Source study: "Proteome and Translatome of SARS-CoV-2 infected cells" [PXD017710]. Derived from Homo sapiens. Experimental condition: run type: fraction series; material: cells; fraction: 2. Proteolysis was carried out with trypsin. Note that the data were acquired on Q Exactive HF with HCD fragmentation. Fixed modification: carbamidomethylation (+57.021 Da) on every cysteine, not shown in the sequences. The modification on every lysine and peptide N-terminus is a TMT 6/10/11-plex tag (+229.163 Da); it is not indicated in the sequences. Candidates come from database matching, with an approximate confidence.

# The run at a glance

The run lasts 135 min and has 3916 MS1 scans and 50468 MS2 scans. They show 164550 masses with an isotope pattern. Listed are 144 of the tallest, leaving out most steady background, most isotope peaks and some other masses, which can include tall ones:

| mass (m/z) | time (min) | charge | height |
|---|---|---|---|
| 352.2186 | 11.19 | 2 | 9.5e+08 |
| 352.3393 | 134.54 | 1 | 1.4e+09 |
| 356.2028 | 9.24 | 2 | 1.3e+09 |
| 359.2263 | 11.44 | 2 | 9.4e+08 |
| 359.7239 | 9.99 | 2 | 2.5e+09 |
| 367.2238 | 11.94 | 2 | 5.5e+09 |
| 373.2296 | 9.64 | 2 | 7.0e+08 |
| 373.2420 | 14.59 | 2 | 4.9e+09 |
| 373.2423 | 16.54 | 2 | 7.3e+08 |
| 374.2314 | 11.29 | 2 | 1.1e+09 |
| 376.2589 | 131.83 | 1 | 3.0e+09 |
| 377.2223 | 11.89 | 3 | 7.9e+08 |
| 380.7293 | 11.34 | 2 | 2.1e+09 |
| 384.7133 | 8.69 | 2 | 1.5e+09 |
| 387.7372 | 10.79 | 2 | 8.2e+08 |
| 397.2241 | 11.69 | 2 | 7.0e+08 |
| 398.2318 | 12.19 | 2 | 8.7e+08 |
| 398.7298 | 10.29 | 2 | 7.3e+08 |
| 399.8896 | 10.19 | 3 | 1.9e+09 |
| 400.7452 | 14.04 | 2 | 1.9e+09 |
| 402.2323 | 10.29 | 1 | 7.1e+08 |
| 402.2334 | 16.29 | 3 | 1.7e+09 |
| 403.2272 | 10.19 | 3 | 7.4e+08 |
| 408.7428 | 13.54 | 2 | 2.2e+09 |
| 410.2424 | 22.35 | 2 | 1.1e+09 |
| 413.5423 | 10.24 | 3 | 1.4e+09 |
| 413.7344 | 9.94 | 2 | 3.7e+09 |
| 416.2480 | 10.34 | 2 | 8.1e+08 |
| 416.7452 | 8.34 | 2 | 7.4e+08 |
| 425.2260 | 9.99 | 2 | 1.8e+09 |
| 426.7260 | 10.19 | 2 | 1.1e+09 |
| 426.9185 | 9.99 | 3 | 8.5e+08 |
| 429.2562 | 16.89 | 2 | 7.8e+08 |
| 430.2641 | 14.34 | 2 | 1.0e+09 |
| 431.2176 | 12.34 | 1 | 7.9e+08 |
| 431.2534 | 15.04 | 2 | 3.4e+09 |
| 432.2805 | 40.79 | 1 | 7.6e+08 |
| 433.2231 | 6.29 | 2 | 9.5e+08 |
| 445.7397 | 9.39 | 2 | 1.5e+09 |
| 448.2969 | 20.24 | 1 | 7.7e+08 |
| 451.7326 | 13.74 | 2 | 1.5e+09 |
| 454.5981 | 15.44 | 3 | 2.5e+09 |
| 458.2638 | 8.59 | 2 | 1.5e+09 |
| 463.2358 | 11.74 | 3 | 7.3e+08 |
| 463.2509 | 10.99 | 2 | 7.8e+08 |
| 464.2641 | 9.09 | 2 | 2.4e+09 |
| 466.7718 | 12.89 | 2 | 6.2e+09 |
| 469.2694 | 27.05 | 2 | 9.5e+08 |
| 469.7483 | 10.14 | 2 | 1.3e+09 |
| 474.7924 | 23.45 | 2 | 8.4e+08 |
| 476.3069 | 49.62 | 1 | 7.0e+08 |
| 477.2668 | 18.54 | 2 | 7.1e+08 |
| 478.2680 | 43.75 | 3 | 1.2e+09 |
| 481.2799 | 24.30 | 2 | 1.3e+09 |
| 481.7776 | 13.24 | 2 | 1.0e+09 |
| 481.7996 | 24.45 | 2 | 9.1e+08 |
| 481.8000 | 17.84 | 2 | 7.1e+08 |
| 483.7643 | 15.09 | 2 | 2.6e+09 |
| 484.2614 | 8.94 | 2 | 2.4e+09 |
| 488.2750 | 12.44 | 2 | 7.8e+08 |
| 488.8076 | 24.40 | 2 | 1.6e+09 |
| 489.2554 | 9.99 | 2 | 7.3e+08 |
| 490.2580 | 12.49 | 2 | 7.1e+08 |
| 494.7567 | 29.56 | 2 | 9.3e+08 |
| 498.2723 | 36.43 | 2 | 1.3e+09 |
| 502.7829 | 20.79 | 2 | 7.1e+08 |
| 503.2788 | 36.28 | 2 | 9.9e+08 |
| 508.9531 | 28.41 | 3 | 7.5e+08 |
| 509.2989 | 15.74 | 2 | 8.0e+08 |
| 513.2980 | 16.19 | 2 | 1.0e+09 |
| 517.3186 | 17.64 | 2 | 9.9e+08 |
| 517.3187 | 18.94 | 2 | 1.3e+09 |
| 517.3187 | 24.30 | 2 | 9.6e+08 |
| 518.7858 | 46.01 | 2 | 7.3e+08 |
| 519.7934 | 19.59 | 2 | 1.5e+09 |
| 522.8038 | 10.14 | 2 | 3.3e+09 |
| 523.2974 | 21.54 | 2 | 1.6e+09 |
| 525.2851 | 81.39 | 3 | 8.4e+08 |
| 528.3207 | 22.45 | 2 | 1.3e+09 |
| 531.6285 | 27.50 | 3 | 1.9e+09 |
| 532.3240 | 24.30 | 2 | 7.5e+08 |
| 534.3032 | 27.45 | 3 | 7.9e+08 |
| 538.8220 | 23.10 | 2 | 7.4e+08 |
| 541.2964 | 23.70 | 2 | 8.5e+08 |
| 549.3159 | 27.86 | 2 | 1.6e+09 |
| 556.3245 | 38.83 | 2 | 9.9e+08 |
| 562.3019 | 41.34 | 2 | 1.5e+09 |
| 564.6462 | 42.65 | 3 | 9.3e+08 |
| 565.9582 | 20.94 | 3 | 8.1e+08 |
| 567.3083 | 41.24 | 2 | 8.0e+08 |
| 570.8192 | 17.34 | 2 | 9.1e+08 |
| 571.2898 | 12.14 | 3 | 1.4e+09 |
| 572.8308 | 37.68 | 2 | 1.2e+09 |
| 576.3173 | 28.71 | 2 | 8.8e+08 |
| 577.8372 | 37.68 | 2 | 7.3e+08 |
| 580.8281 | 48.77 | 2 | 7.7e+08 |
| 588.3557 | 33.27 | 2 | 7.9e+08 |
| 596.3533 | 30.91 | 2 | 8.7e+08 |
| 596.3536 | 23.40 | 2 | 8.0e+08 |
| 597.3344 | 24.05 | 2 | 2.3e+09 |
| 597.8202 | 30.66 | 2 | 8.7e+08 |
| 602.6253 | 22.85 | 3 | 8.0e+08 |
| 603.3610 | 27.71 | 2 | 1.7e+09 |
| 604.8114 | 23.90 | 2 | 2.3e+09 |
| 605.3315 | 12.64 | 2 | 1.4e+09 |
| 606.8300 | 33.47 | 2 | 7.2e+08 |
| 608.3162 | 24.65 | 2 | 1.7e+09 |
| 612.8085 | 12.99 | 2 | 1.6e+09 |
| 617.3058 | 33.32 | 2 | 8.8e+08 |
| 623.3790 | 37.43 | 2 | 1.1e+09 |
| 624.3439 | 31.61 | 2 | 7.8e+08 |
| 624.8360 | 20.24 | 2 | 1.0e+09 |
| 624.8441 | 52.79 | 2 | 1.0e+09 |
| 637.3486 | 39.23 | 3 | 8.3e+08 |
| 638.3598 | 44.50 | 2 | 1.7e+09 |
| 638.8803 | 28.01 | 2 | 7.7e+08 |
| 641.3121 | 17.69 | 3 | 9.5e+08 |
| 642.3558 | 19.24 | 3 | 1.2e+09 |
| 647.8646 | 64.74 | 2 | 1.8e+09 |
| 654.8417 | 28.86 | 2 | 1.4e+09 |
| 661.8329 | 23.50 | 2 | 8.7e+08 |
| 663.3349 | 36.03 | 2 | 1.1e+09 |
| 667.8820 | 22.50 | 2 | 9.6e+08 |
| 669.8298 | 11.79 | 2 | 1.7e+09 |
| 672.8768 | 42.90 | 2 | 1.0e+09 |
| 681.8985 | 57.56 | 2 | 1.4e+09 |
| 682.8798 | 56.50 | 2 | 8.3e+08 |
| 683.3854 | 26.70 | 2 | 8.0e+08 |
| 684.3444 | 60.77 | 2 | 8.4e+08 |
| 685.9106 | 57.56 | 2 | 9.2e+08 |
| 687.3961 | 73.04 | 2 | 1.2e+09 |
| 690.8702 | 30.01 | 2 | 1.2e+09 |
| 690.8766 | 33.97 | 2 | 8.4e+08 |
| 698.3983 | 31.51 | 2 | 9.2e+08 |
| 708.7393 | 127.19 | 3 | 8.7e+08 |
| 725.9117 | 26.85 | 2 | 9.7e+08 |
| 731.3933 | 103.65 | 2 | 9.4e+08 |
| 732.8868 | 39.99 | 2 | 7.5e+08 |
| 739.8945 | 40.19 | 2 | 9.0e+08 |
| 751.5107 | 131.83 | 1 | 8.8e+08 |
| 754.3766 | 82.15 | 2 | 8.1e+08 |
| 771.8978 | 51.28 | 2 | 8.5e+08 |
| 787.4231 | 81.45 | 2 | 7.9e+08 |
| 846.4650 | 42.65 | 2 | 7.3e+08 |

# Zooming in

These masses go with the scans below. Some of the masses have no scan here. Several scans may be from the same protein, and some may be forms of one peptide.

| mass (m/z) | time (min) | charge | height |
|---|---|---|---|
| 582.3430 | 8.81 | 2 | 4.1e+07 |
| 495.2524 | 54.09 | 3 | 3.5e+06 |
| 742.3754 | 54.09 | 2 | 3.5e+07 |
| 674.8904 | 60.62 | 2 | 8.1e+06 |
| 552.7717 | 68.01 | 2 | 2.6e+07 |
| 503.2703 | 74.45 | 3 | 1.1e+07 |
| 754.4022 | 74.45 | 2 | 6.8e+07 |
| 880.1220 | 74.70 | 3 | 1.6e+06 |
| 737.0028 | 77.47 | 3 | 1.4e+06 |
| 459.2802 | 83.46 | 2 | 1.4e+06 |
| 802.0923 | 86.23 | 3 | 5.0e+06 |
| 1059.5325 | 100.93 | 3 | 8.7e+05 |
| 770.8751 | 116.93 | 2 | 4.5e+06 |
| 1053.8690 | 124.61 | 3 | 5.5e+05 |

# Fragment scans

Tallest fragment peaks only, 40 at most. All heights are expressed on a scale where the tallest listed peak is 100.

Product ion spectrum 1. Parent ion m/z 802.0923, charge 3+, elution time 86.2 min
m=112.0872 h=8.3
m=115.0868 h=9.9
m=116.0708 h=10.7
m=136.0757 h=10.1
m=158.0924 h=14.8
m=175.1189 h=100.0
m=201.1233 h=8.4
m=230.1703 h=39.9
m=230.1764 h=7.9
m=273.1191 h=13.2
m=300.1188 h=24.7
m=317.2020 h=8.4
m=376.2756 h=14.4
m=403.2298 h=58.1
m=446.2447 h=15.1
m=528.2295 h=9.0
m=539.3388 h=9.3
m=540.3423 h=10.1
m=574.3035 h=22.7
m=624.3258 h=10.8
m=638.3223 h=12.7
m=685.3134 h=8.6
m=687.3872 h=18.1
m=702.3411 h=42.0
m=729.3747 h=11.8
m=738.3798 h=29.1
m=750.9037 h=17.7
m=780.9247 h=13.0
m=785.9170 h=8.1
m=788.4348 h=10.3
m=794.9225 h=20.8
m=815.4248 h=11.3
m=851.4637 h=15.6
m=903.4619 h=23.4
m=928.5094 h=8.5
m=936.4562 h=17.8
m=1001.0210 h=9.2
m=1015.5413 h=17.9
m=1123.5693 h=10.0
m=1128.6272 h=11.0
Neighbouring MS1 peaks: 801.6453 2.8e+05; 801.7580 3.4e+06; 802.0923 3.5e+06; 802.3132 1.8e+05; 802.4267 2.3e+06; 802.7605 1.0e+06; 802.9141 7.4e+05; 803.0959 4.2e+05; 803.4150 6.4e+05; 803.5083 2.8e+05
Sequences that fit: {"SEQLTDRSEISLLPSDIDR selected as M+1": 0.99}
Annotated peaks: 112.0872 [R-NH3 immonium]; 158.0924 [y1-NH3]; 175.1189 [y1]; 201.1233 [int IS]; 230.1703 [cleaved tag]; 273.1191 [y2-NH3]; 300.1188 [int PSD]; 317.2020 [b1]; 403.2298 [y3]; 446.2447 [b2]; 528.2295 [int PSDID]; 574.3035 [b3]; 638.3223 [b9++]; 685.3134 [y6-NH3]; 687.3872 [b4]; 702.3411 [y6]; 729.3747 [b11-H2O++]; 738.3798 [b11++]; 750.9037 [y13++]; 785.9170 [b12-H2O++]; 788.4348 [b5]; 794.9225 [b12++]; 815.4248 [y7]; 851.4637 [b13++]; 903.4619 [b6]; 928.5094 [y8]; 1001.0210 [b16++]; 1015.5413 [y9]; 1128.6272 [y10]

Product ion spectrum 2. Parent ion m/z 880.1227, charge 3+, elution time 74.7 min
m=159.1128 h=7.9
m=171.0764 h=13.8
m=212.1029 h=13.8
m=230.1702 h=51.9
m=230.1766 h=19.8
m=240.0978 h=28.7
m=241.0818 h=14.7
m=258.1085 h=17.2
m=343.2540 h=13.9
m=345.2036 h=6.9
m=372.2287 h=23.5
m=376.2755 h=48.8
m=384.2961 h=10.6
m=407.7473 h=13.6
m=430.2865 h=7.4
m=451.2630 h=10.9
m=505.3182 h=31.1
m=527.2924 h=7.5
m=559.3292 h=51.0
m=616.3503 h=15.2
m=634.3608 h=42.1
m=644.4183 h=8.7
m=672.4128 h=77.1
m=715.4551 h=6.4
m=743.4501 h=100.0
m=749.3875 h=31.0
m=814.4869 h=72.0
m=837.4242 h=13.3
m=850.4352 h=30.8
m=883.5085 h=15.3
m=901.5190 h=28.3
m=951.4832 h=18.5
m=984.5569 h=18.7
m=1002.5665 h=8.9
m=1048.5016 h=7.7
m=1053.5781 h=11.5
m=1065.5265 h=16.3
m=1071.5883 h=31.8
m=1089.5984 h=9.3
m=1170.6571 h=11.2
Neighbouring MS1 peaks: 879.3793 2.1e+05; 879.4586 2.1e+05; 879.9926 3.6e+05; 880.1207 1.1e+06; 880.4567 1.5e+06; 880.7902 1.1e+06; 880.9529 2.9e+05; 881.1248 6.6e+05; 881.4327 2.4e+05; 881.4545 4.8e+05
Sequences that fit: {"LSELAASTSVQEQNTTDEEK": 0.99}
Annotated peaks: 230.1702 [cleaved tag]; 240.0978 [int QE-H2O]; 258.1085 [int QE]; 343.2540 [b1]; 376.2755 [y1]; 430.2865 [b2]; 505.3182 [y2]; 559.3292 [b3]; 616.3503 [y3-H2O]; 634.3608 [y3]; 644.4183 [a4]; 672.4128 [b4]; 715.4551 [a5]; 743.4501 [b5]; 749.3875 [y4]; 814.4869 [b6]; 850.4352 [y5]; 883.5085 [b7-H2O]; 901.5190 [b7]; 951.4832 [y6]; 984.5569 [b8-H2O]; 1002.5665 [b8]; 1048.5016 [y7-NH3]; 1065.5265 [y7]; 1071.5883 [b9-H2O]; 1089.5984 [b9]; 1170.6571 [b10-H2O]

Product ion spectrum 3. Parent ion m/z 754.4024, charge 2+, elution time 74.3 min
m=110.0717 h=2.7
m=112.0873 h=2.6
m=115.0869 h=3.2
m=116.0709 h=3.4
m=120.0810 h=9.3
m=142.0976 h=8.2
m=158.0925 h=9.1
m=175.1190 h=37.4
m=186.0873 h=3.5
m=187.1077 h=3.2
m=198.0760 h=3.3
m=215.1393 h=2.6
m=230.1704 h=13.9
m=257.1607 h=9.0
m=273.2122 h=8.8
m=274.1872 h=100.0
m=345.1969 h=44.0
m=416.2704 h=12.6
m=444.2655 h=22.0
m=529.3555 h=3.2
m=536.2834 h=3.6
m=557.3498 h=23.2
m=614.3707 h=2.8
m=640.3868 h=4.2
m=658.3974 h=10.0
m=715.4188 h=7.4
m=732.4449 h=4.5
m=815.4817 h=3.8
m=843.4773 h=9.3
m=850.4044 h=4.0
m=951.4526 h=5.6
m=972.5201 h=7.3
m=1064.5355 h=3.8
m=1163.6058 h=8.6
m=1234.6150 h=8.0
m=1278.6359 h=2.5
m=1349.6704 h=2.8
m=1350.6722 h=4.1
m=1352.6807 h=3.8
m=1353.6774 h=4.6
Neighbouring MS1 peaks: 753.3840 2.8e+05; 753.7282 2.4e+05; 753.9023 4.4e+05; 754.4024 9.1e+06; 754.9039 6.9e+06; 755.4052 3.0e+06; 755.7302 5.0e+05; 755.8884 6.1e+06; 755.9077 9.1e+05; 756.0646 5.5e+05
Sequences that fit: {"DVLTGQEFDVR": 0.99}
Annotated peaks: 112.0873 [R-NH3 immonium]; 120.0810 [F immonium]; 158.0925 [y1-NH3]; 175.1190 [y1]; 186.0873 [int GQ]; 215.1393 [int LT]; 230.1704 [cleaved tag]; 257.1607 [y2-NH3]; 274.1872 [y2]; 345.1969 [b1]; 416.2704 [a2]; 444.2655 [b2]; 529.3555 [a3]; 536.2834 [y4]; 557.3498 [b3]; 640.3868 [b4-H2O]; 658.3974 [b4]; 715.4188 [b5]; 815.4817 [a6]; 843.4773 [b6]; 850.4044 [y7]; 951.4526 [y8]; 972.5201 [b7]; 1064.5355 [y9]; 1163.6058 [y10]; 1234.6150 [b9]

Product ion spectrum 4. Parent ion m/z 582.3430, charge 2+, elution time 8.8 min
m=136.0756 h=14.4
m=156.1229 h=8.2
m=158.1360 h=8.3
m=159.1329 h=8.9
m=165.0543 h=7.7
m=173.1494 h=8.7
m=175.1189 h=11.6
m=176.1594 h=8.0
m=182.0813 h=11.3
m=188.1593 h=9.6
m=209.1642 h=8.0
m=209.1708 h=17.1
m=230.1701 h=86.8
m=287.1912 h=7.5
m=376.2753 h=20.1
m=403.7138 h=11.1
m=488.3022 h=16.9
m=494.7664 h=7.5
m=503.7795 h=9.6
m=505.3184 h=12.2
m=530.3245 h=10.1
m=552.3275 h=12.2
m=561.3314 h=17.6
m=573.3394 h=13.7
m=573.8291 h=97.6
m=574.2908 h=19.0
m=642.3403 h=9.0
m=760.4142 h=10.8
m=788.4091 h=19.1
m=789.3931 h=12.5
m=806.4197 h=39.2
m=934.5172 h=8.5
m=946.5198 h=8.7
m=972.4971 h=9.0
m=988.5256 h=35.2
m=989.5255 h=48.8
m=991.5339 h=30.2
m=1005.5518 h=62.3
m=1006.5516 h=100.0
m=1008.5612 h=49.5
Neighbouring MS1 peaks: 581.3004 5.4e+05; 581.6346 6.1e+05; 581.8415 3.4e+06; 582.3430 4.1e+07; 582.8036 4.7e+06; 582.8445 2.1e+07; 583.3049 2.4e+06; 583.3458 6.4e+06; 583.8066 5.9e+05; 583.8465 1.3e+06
Sequences that fit: no confident match

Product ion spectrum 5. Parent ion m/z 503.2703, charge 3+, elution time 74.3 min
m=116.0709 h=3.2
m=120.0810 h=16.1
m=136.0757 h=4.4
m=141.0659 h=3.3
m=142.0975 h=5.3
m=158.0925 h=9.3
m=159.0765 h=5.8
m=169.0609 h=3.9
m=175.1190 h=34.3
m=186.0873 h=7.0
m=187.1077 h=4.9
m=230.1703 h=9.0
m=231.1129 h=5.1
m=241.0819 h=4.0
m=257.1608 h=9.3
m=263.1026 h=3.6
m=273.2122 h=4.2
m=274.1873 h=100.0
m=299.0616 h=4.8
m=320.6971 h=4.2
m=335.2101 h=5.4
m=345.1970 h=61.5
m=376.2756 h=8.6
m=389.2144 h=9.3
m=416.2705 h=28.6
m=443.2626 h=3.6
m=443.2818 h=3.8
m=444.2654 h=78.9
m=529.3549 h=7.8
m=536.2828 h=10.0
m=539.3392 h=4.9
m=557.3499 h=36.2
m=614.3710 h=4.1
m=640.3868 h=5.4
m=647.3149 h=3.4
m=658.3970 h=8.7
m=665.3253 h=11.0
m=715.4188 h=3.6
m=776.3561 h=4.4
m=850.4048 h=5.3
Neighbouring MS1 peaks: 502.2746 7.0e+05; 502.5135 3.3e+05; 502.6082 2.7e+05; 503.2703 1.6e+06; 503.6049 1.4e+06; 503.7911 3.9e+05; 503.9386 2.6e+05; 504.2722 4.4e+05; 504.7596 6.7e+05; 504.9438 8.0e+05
Same neutral mass as scan 3, in a different charge state and at about the same time. The peaks in common include that scan's b2, b3, b4, b5, y1, y2, y4 and y7.
Sequences that fit: {"DVLTGQEFDVR": 0.99}
Annotated peaks: 120.0810 [F immonium]; 141.0659 [int TG-H2O]; 158.0925 [y1-NH3]; 159.0765 [int TG]; 175.1190 [y1]; 186.0873 [int GQ]; 230.1703 [cleaved tag]; 257.1608 [y2-NH3]; 263.1026 [int FD]; 274.1873 [y2]; 345.1970 [b1]; 389.2144 [y3]; 416.2705 [a2]; 444.2654 [b2]; 529.3549 [a3]; 536.2828 [y4]; 539.3392 [b3-H2O]; 557.3499 [b3]; 640.3868 [b4-H2O]; 647.3149 [y5-H2O]; 658.3970 [b4]; 665.3253 [y5]; 715.4188 [b5]; 776.3561 [y6-NH3]; 850.4048 [y7]

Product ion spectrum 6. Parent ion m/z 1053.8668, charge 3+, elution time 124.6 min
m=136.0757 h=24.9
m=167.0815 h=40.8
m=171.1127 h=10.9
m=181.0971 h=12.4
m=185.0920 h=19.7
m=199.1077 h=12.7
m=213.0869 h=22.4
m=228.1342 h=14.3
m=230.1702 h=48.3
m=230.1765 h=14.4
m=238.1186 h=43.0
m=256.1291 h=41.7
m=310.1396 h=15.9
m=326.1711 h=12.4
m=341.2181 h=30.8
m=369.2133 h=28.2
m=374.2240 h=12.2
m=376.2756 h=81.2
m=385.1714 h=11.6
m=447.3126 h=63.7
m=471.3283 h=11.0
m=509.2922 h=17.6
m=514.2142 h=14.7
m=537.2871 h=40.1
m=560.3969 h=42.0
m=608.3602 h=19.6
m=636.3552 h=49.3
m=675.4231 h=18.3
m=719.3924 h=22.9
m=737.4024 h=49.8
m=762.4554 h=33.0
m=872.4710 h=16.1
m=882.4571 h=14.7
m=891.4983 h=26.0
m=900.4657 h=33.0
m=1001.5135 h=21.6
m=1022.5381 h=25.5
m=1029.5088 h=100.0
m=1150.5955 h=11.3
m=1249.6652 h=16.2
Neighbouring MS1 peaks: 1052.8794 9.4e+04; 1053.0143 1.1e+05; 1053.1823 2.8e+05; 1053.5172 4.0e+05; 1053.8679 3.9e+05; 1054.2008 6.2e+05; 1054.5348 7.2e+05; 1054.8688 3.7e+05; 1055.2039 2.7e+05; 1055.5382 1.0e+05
Sequences that fit: {"GSYVTYEPTEGEPSAIVQMESDLAK": 0.99}
Annotated peaks: 136.0757 [Y immonium]; 167.0815 [int PS-H2O]; 171.1127 [int PT-CO]; 181.0971 [int PT-H2O]; 185.0920 [int PS]; 199.1077 [int PT]; 228.1342 [int VQ]; 230.1702 [cleaved tag]; 238.1186 [int PSA-H2O]; 256.1291 [int PSA]; 341.2181 [int IVQ]; 369.2133 [int PSAI]; 374.2240 [b2]; 376.2756 [y1]; 385.1714 [int PTEG]; 447.3126 [y2]; 509.2922 [a3]; 514.2142 [int PTEGE]; 537.2871 [b3]; 560.3969 [y3]; 608.3602 [a4]; 636.3552 [b4]; 675.4231 [y4]; 719.3924 [b5-H2O]; 737.4024 [b5]; 762.4554 [y5]; 872.4710 [a6]; 882.4571 [b6-H2O]; 891.4983 [y6]; 900.4657 [b6]; 1001.5135 [a7]; 1022.5381 [y7]; 1029.5088 [b7]; 1150.5955 [y8]; 1249.6652 [y9]

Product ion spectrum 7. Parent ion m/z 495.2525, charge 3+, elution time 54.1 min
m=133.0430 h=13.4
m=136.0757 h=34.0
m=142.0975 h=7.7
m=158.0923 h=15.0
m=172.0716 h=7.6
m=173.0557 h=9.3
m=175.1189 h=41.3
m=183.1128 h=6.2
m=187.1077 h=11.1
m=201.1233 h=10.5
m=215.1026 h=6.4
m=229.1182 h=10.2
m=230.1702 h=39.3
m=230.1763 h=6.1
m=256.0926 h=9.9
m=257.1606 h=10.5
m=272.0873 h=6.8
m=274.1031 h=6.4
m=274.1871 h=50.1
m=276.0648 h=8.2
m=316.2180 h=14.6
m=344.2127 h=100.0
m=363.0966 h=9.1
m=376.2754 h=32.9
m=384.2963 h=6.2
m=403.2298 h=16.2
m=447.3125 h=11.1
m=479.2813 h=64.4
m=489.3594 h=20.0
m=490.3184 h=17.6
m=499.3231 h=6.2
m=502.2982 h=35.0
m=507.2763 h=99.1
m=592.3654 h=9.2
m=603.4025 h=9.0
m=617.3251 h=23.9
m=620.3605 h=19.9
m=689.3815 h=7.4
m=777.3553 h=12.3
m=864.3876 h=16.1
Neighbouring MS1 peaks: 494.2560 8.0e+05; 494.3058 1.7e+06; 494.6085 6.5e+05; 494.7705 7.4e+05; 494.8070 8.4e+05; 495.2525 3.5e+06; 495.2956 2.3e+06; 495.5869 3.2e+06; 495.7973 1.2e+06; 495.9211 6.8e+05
Sequences that fit: {"NYLSCDVEVR": 0.99}
Annotated peaks: 133.0430 [C(cam) immonium]; 136.0757 [Y immonium]; 158.0923 [y1-NH3]; 175.1189 [y1]; 183.1128 [int LS-H2O]; 187.1077 [int DV-CO]; 201.1233 [int LS]; 215.1026 [int DV]; 229.1182 [int VE]; 230.1702 [cleaved tag]; 257.1606 [y2-NH3]; 274.1871 [y2]; 276.0648 [int CD]; 316.2180 [a1]; 344.2127 [b1]; 363.0966 [int SCD]; 403.2298 [y3]; 479.2813 [a2]; 502.2982 [y4]; 507.2763 [b2]; 592.3654 [a3]; 617.3251 [y5]; 620.3605 [b3]; 689.3815 [b4-H2O]; 777.3553 [y6]; 864.3876 [y7]

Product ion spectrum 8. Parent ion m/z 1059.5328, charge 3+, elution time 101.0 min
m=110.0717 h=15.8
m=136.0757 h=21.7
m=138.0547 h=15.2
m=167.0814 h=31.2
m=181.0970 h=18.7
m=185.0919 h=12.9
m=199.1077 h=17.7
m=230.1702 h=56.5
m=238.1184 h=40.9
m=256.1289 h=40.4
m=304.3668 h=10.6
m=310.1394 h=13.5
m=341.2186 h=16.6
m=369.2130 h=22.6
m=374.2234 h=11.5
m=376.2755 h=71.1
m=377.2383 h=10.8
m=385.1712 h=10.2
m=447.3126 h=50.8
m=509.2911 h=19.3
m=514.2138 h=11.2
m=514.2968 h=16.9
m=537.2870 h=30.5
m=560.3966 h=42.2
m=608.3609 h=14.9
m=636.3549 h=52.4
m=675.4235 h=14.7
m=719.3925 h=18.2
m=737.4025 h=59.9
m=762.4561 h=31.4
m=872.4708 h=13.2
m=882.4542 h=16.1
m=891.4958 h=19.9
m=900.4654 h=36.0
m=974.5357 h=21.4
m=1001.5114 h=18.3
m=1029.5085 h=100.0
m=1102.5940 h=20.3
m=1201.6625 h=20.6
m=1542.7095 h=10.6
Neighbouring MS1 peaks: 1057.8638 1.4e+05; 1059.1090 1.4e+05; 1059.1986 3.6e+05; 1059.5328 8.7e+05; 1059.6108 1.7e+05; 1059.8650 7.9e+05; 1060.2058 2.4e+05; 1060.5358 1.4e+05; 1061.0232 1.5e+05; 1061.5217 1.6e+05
Sequences that fit: {"GSYVTYEPTEGEPSAIVQM(+15.99)ESDLAK selected as M+1": 0.98}
Annotated peaks: 136.0757 [Y immonium]; 167.0814 [int PS-H2O]; 181.0970 [int PT-H2O]; 185.0919 [int PS]; 199.1077 [int PT]; 230.1702 [cleaved tag]; 238.1184 [int PSA-H2O]; 256.1289 [int PSA]; 341.2186 [int IVQ]; 369.2130 [int PSAI]; 374.2234 [b2]; 376.2755 [y1]; 385.1712 [int PTEG]; 447.3126 [y2]; 509.2911 [a3]; 514.2138 [int PTEGE]; 537.2870 [b3]; 560.3966 [y3]; 608.3609 [a4]; 636.3549 [b4]; 675.4235 [y4]; 719.3925 [b5-H2O]; 737.4025 [b5]; 762.4561 [y5]; 872.4708 [a6]; 882.4542 [b6-H2O]; 891.4958 [y6]; 900.4654 [b6]; 974.5357 [y7-CH4SO]; 1001.5114 [a7]; 1029.5085 [b7]; 1102.5940 [y8-CH4SO]; 1201.6625 [y9-CH4SO]; 1542.7095 [b12]

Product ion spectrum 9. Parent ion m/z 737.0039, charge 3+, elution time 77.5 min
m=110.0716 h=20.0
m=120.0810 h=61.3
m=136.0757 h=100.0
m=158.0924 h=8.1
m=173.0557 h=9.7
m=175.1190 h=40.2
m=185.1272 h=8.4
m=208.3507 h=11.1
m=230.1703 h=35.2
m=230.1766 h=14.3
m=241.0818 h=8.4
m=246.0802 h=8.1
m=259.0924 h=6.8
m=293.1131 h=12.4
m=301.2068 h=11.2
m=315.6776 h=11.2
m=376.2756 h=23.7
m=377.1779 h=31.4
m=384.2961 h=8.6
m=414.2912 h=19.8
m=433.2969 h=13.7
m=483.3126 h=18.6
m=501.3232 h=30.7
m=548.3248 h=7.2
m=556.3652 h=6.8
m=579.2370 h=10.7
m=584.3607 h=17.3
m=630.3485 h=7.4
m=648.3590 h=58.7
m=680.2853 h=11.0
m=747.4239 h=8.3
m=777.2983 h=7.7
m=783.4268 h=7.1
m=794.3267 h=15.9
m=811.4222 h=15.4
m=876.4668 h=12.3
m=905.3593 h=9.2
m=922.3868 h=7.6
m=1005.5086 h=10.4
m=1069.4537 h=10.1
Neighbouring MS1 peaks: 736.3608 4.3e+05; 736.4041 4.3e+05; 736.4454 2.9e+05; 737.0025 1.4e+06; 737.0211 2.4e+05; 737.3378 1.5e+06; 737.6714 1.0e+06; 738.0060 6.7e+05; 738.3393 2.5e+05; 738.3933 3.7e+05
Sequences that fit: {"ALSM(+15.99)YEEAFQNTSDSDR": 0.99}
Annotated peaks: 120.0810 [F immonium]; 136.0757 [Y immonium]; 158.0924 [y1-NH3]; 175.1190 [y1]; 230.1703 [cleaved tag]; 241.0818 [int EE-H2O]; 259.0924 [int EE]; 293.1131 [int YE]; 301.2068 [b1]; 377.1779 [y3]; 414.2912 [b2]; 483.3126 [b3-H2O]; 501.3232 [b3]; 579.2370 [y5]; 584.3607 [b4-CH4SO]; 630.3485 [b4-H2O]; 648.3590 [b4]; 680.2853 [y6]; 747.4239 [b5-CH4SO]; 777.2983 [y7-NH3]; 783.4268 [a5]; 794.3267 [y7]; 811.4222 [b5]; 876.4668 [b6-CH4SO]; 905.3593 [y8-NH3]; 922.3868 [y8]; 1005.5086 [b7-CH4SO]; 1069.4537 [y9]

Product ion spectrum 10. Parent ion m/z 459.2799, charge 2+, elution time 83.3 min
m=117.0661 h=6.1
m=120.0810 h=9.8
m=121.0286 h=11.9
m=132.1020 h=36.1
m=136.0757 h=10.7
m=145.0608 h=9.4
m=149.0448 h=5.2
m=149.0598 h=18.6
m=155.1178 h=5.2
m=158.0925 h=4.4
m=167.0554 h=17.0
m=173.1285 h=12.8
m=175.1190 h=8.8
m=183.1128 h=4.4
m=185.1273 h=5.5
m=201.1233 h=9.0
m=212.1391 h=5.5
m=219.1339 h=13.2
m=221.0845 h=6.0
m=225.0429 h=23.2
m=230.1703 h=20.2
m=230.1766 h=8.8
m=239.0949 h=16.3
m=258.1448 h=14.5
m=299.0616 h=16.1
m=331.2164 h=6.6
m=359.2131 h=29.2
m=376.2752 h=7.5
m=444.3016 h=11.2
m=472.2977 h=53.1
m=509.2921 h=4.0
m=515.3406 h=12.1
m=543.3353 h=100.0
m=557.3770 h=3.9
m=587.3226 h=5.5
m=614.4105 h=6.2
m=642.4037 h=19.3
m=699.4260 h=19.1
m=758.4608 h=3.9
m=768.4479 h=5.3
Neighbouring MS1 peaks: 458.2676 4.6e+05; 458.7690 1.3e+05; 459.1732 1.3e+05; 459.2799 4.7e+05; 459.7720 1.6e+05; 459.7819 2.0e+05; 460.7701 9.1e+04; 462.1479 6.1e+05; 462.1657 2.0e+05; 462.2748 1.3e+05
Sequences that fit: {"ELAVGSL": 0.99}
Annotated peaks: 117.0661 [int GS-CO]; 132.1020 [y1]; 145.0608 [int GS]; 185.1273 [int LA]; 201.1233 [y2-H2O]; 219.1339 [y2]; 230.1703 [cleaved tag]; 258.1448 [y3-H2O]; 331.2164 [a1]; 359.2131 [b1]; 444.3016 [a2]; 472.2977 [b2]; 515.3406 [a3]; 543.3353 [b3]; 614.4105 [a4]; 642.4037 [b4]; 699.4260 [b5]; 768.4479 [b6-H2O]

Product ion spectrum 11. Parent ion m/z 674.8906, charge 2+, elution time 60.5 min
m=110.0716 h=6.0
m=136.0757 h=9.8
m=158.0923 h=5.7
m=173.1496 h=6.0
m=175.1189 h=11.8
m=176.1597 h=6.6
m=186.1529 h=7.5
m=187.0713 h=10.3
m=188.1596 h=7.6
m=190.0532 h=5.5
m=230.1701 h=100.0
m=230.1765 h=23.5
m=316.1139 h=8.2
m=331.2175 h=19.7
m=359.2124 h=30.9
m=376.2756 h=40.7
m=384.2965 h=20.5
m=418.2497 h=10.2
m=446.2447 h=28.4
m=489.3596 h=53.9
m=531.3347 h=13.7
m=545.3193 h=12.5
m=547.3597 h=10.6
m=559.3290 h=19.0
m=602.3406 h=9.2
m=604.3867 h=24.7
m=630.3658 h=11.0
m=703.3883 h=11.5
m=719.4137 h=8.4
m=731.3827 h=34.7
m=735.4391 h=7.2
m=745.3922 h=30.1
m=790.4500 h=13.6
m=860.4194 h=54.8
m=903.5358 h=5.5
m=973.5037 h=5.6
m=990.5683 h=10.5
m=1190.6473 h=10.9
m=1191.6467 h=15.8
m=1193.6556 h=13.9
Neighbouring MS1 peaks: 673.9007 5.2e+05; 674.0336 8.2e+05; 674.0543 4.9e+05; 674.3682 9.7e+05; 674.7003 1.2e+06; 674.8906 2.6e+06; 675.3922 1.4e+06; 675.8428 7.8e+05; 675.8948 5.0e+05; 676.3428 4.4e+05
Sequences that fit: {"ESLADDLK": 0.99}
Annotated peaks: 187.0713 [int AD]; 230.1701 [cleaved tag]; 331.2175 [a1]; 359.2124 [b1]; 376.2756 [y1]; 418.2497 [a2]; 446.2447 [b2]; 489.3596 [y2]; 531.3347 [a3]; 559.3290 [b3]; 604.3867 [y3]; 630.3658 [b4]; 719.4137 [y4]; 745.3922 [b5]; 790.4500 [y5]; 860.4194 [b6]; 903.5358 [y6]; 973.5037 [b7]; 990.5683 [y7]

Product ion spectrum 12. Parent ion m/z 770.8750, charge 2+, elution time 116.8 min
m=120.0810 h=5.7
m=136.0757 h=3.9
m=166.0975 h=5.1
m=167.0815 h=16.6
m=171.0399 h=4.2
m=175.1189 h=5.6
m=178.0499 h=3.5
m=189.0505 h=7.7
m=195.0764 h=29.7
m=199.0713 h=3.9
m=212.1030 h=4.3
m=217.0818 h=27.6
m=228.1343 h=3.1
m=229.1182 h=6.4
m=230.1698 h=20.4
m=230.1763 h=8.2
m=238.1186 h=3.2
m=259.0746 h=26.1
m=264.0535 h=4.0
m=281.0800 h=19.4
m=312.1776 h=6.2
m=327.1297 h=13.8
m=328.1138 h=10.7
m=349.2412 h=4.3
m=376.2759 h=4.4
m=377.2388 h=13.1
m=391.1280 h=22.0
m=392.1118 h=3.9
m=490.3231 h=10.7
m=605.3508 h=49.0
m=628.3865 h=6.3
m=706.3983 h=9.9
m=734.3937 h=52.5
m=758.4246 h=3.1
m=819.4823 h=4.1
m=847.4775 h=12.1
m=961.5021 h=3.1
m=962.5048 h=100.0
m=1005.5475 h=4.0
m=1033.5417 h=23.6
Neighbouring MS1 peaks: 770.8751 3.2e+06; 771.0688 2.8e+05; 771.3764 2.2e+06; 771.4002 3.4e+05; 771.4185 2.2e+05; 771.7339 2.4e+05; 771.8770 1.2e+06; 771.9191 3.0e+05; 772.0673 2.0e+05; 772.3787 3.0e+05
Sequences that fit: {"FLDELDAVQM(+15.99)D": 0.99}
Annotated peaks: 120.0810 [F immonium]; 217.0818 [y2-CH4SO]; 228.1343 [int VQ]; 229.1182 [int LD]; 230.1698 [cleaved tag]; 281.0800 [y2]; 349.2412 [a1]; 377.2388 [b1]; 391.1280 [y3-H2O]; 392.1118 [y3-NH3]; 490.3231 [b2]; 605.3508 [b3]; 706.3983 [a4]; 734.3937 [b4]; 819.4823 [a5]; 847.4775 [b5]; 962.5048 [b6]; 1005.5475 [a7]; 1033.5417 [b7]

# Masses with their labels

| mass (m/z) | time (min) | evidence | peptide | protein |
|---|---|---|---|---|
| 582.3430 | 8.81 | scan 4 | not assigned | - |
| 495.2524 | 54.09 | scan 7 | NYLSCDVEVR | GPD2 |
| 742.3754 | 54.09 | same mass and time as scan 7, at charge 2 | NYLSCDVEVR | GPD2 |
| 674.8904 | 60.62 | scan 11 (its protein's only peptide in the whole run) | ESLADDLK | WDSUB1 (rests on one peptide) |
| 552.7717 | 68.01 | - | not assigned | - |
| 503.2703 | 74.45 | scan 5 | DVLTGQEFDVR | GPD2 |
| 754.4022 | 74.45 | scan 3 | DVLTGQEFDVR | GPD2 |
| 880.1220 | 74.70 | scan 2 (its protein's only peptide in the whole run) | LSELAASTSVQEQNTTDEEK | CLEC16A (rests on one peptide) |
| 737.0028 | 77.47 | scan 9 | ALSM(+15.99)YEEAFQNTSDSDR | NUP98 |
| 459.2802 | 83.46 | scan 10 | ELAVGSL | NUP98 |
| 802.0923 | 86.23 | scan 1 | SEQLTDRSEISLLPSDIDR selected as M+1 | GPD2 |
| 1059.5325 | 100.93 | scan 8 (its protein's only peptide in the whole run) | GSYVTYEPTEGEPSAIVQM(+15.99)ESDLAK selected as M+1 | SMAGP (rests on one peptide) |
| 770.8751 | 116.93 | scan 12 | FLDELDAVQM(+15.99)D | POLR1C |
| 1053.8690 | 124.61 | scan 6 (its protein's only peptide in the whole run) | GSYVTYEPTEGEPSAIVQMESDLAK | SMAGP (rests on one peptide) |

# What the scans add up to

- Scans 1, 3, 5 and 7: 3 peptides of Glycerol-3-phosphate dehydrogenase, mitochondrial (GPD2, P43304). These scans cover residues 272-282, 381-390 and 609-627 of its 727 residues.
- Scans 9 and 10: 2 peptides of Nuclear pore complex protein Nup98-Nup96 (NUP98, P52948). These scans cover residues 1445-1461 and 1811-1817 of its 1817 residues.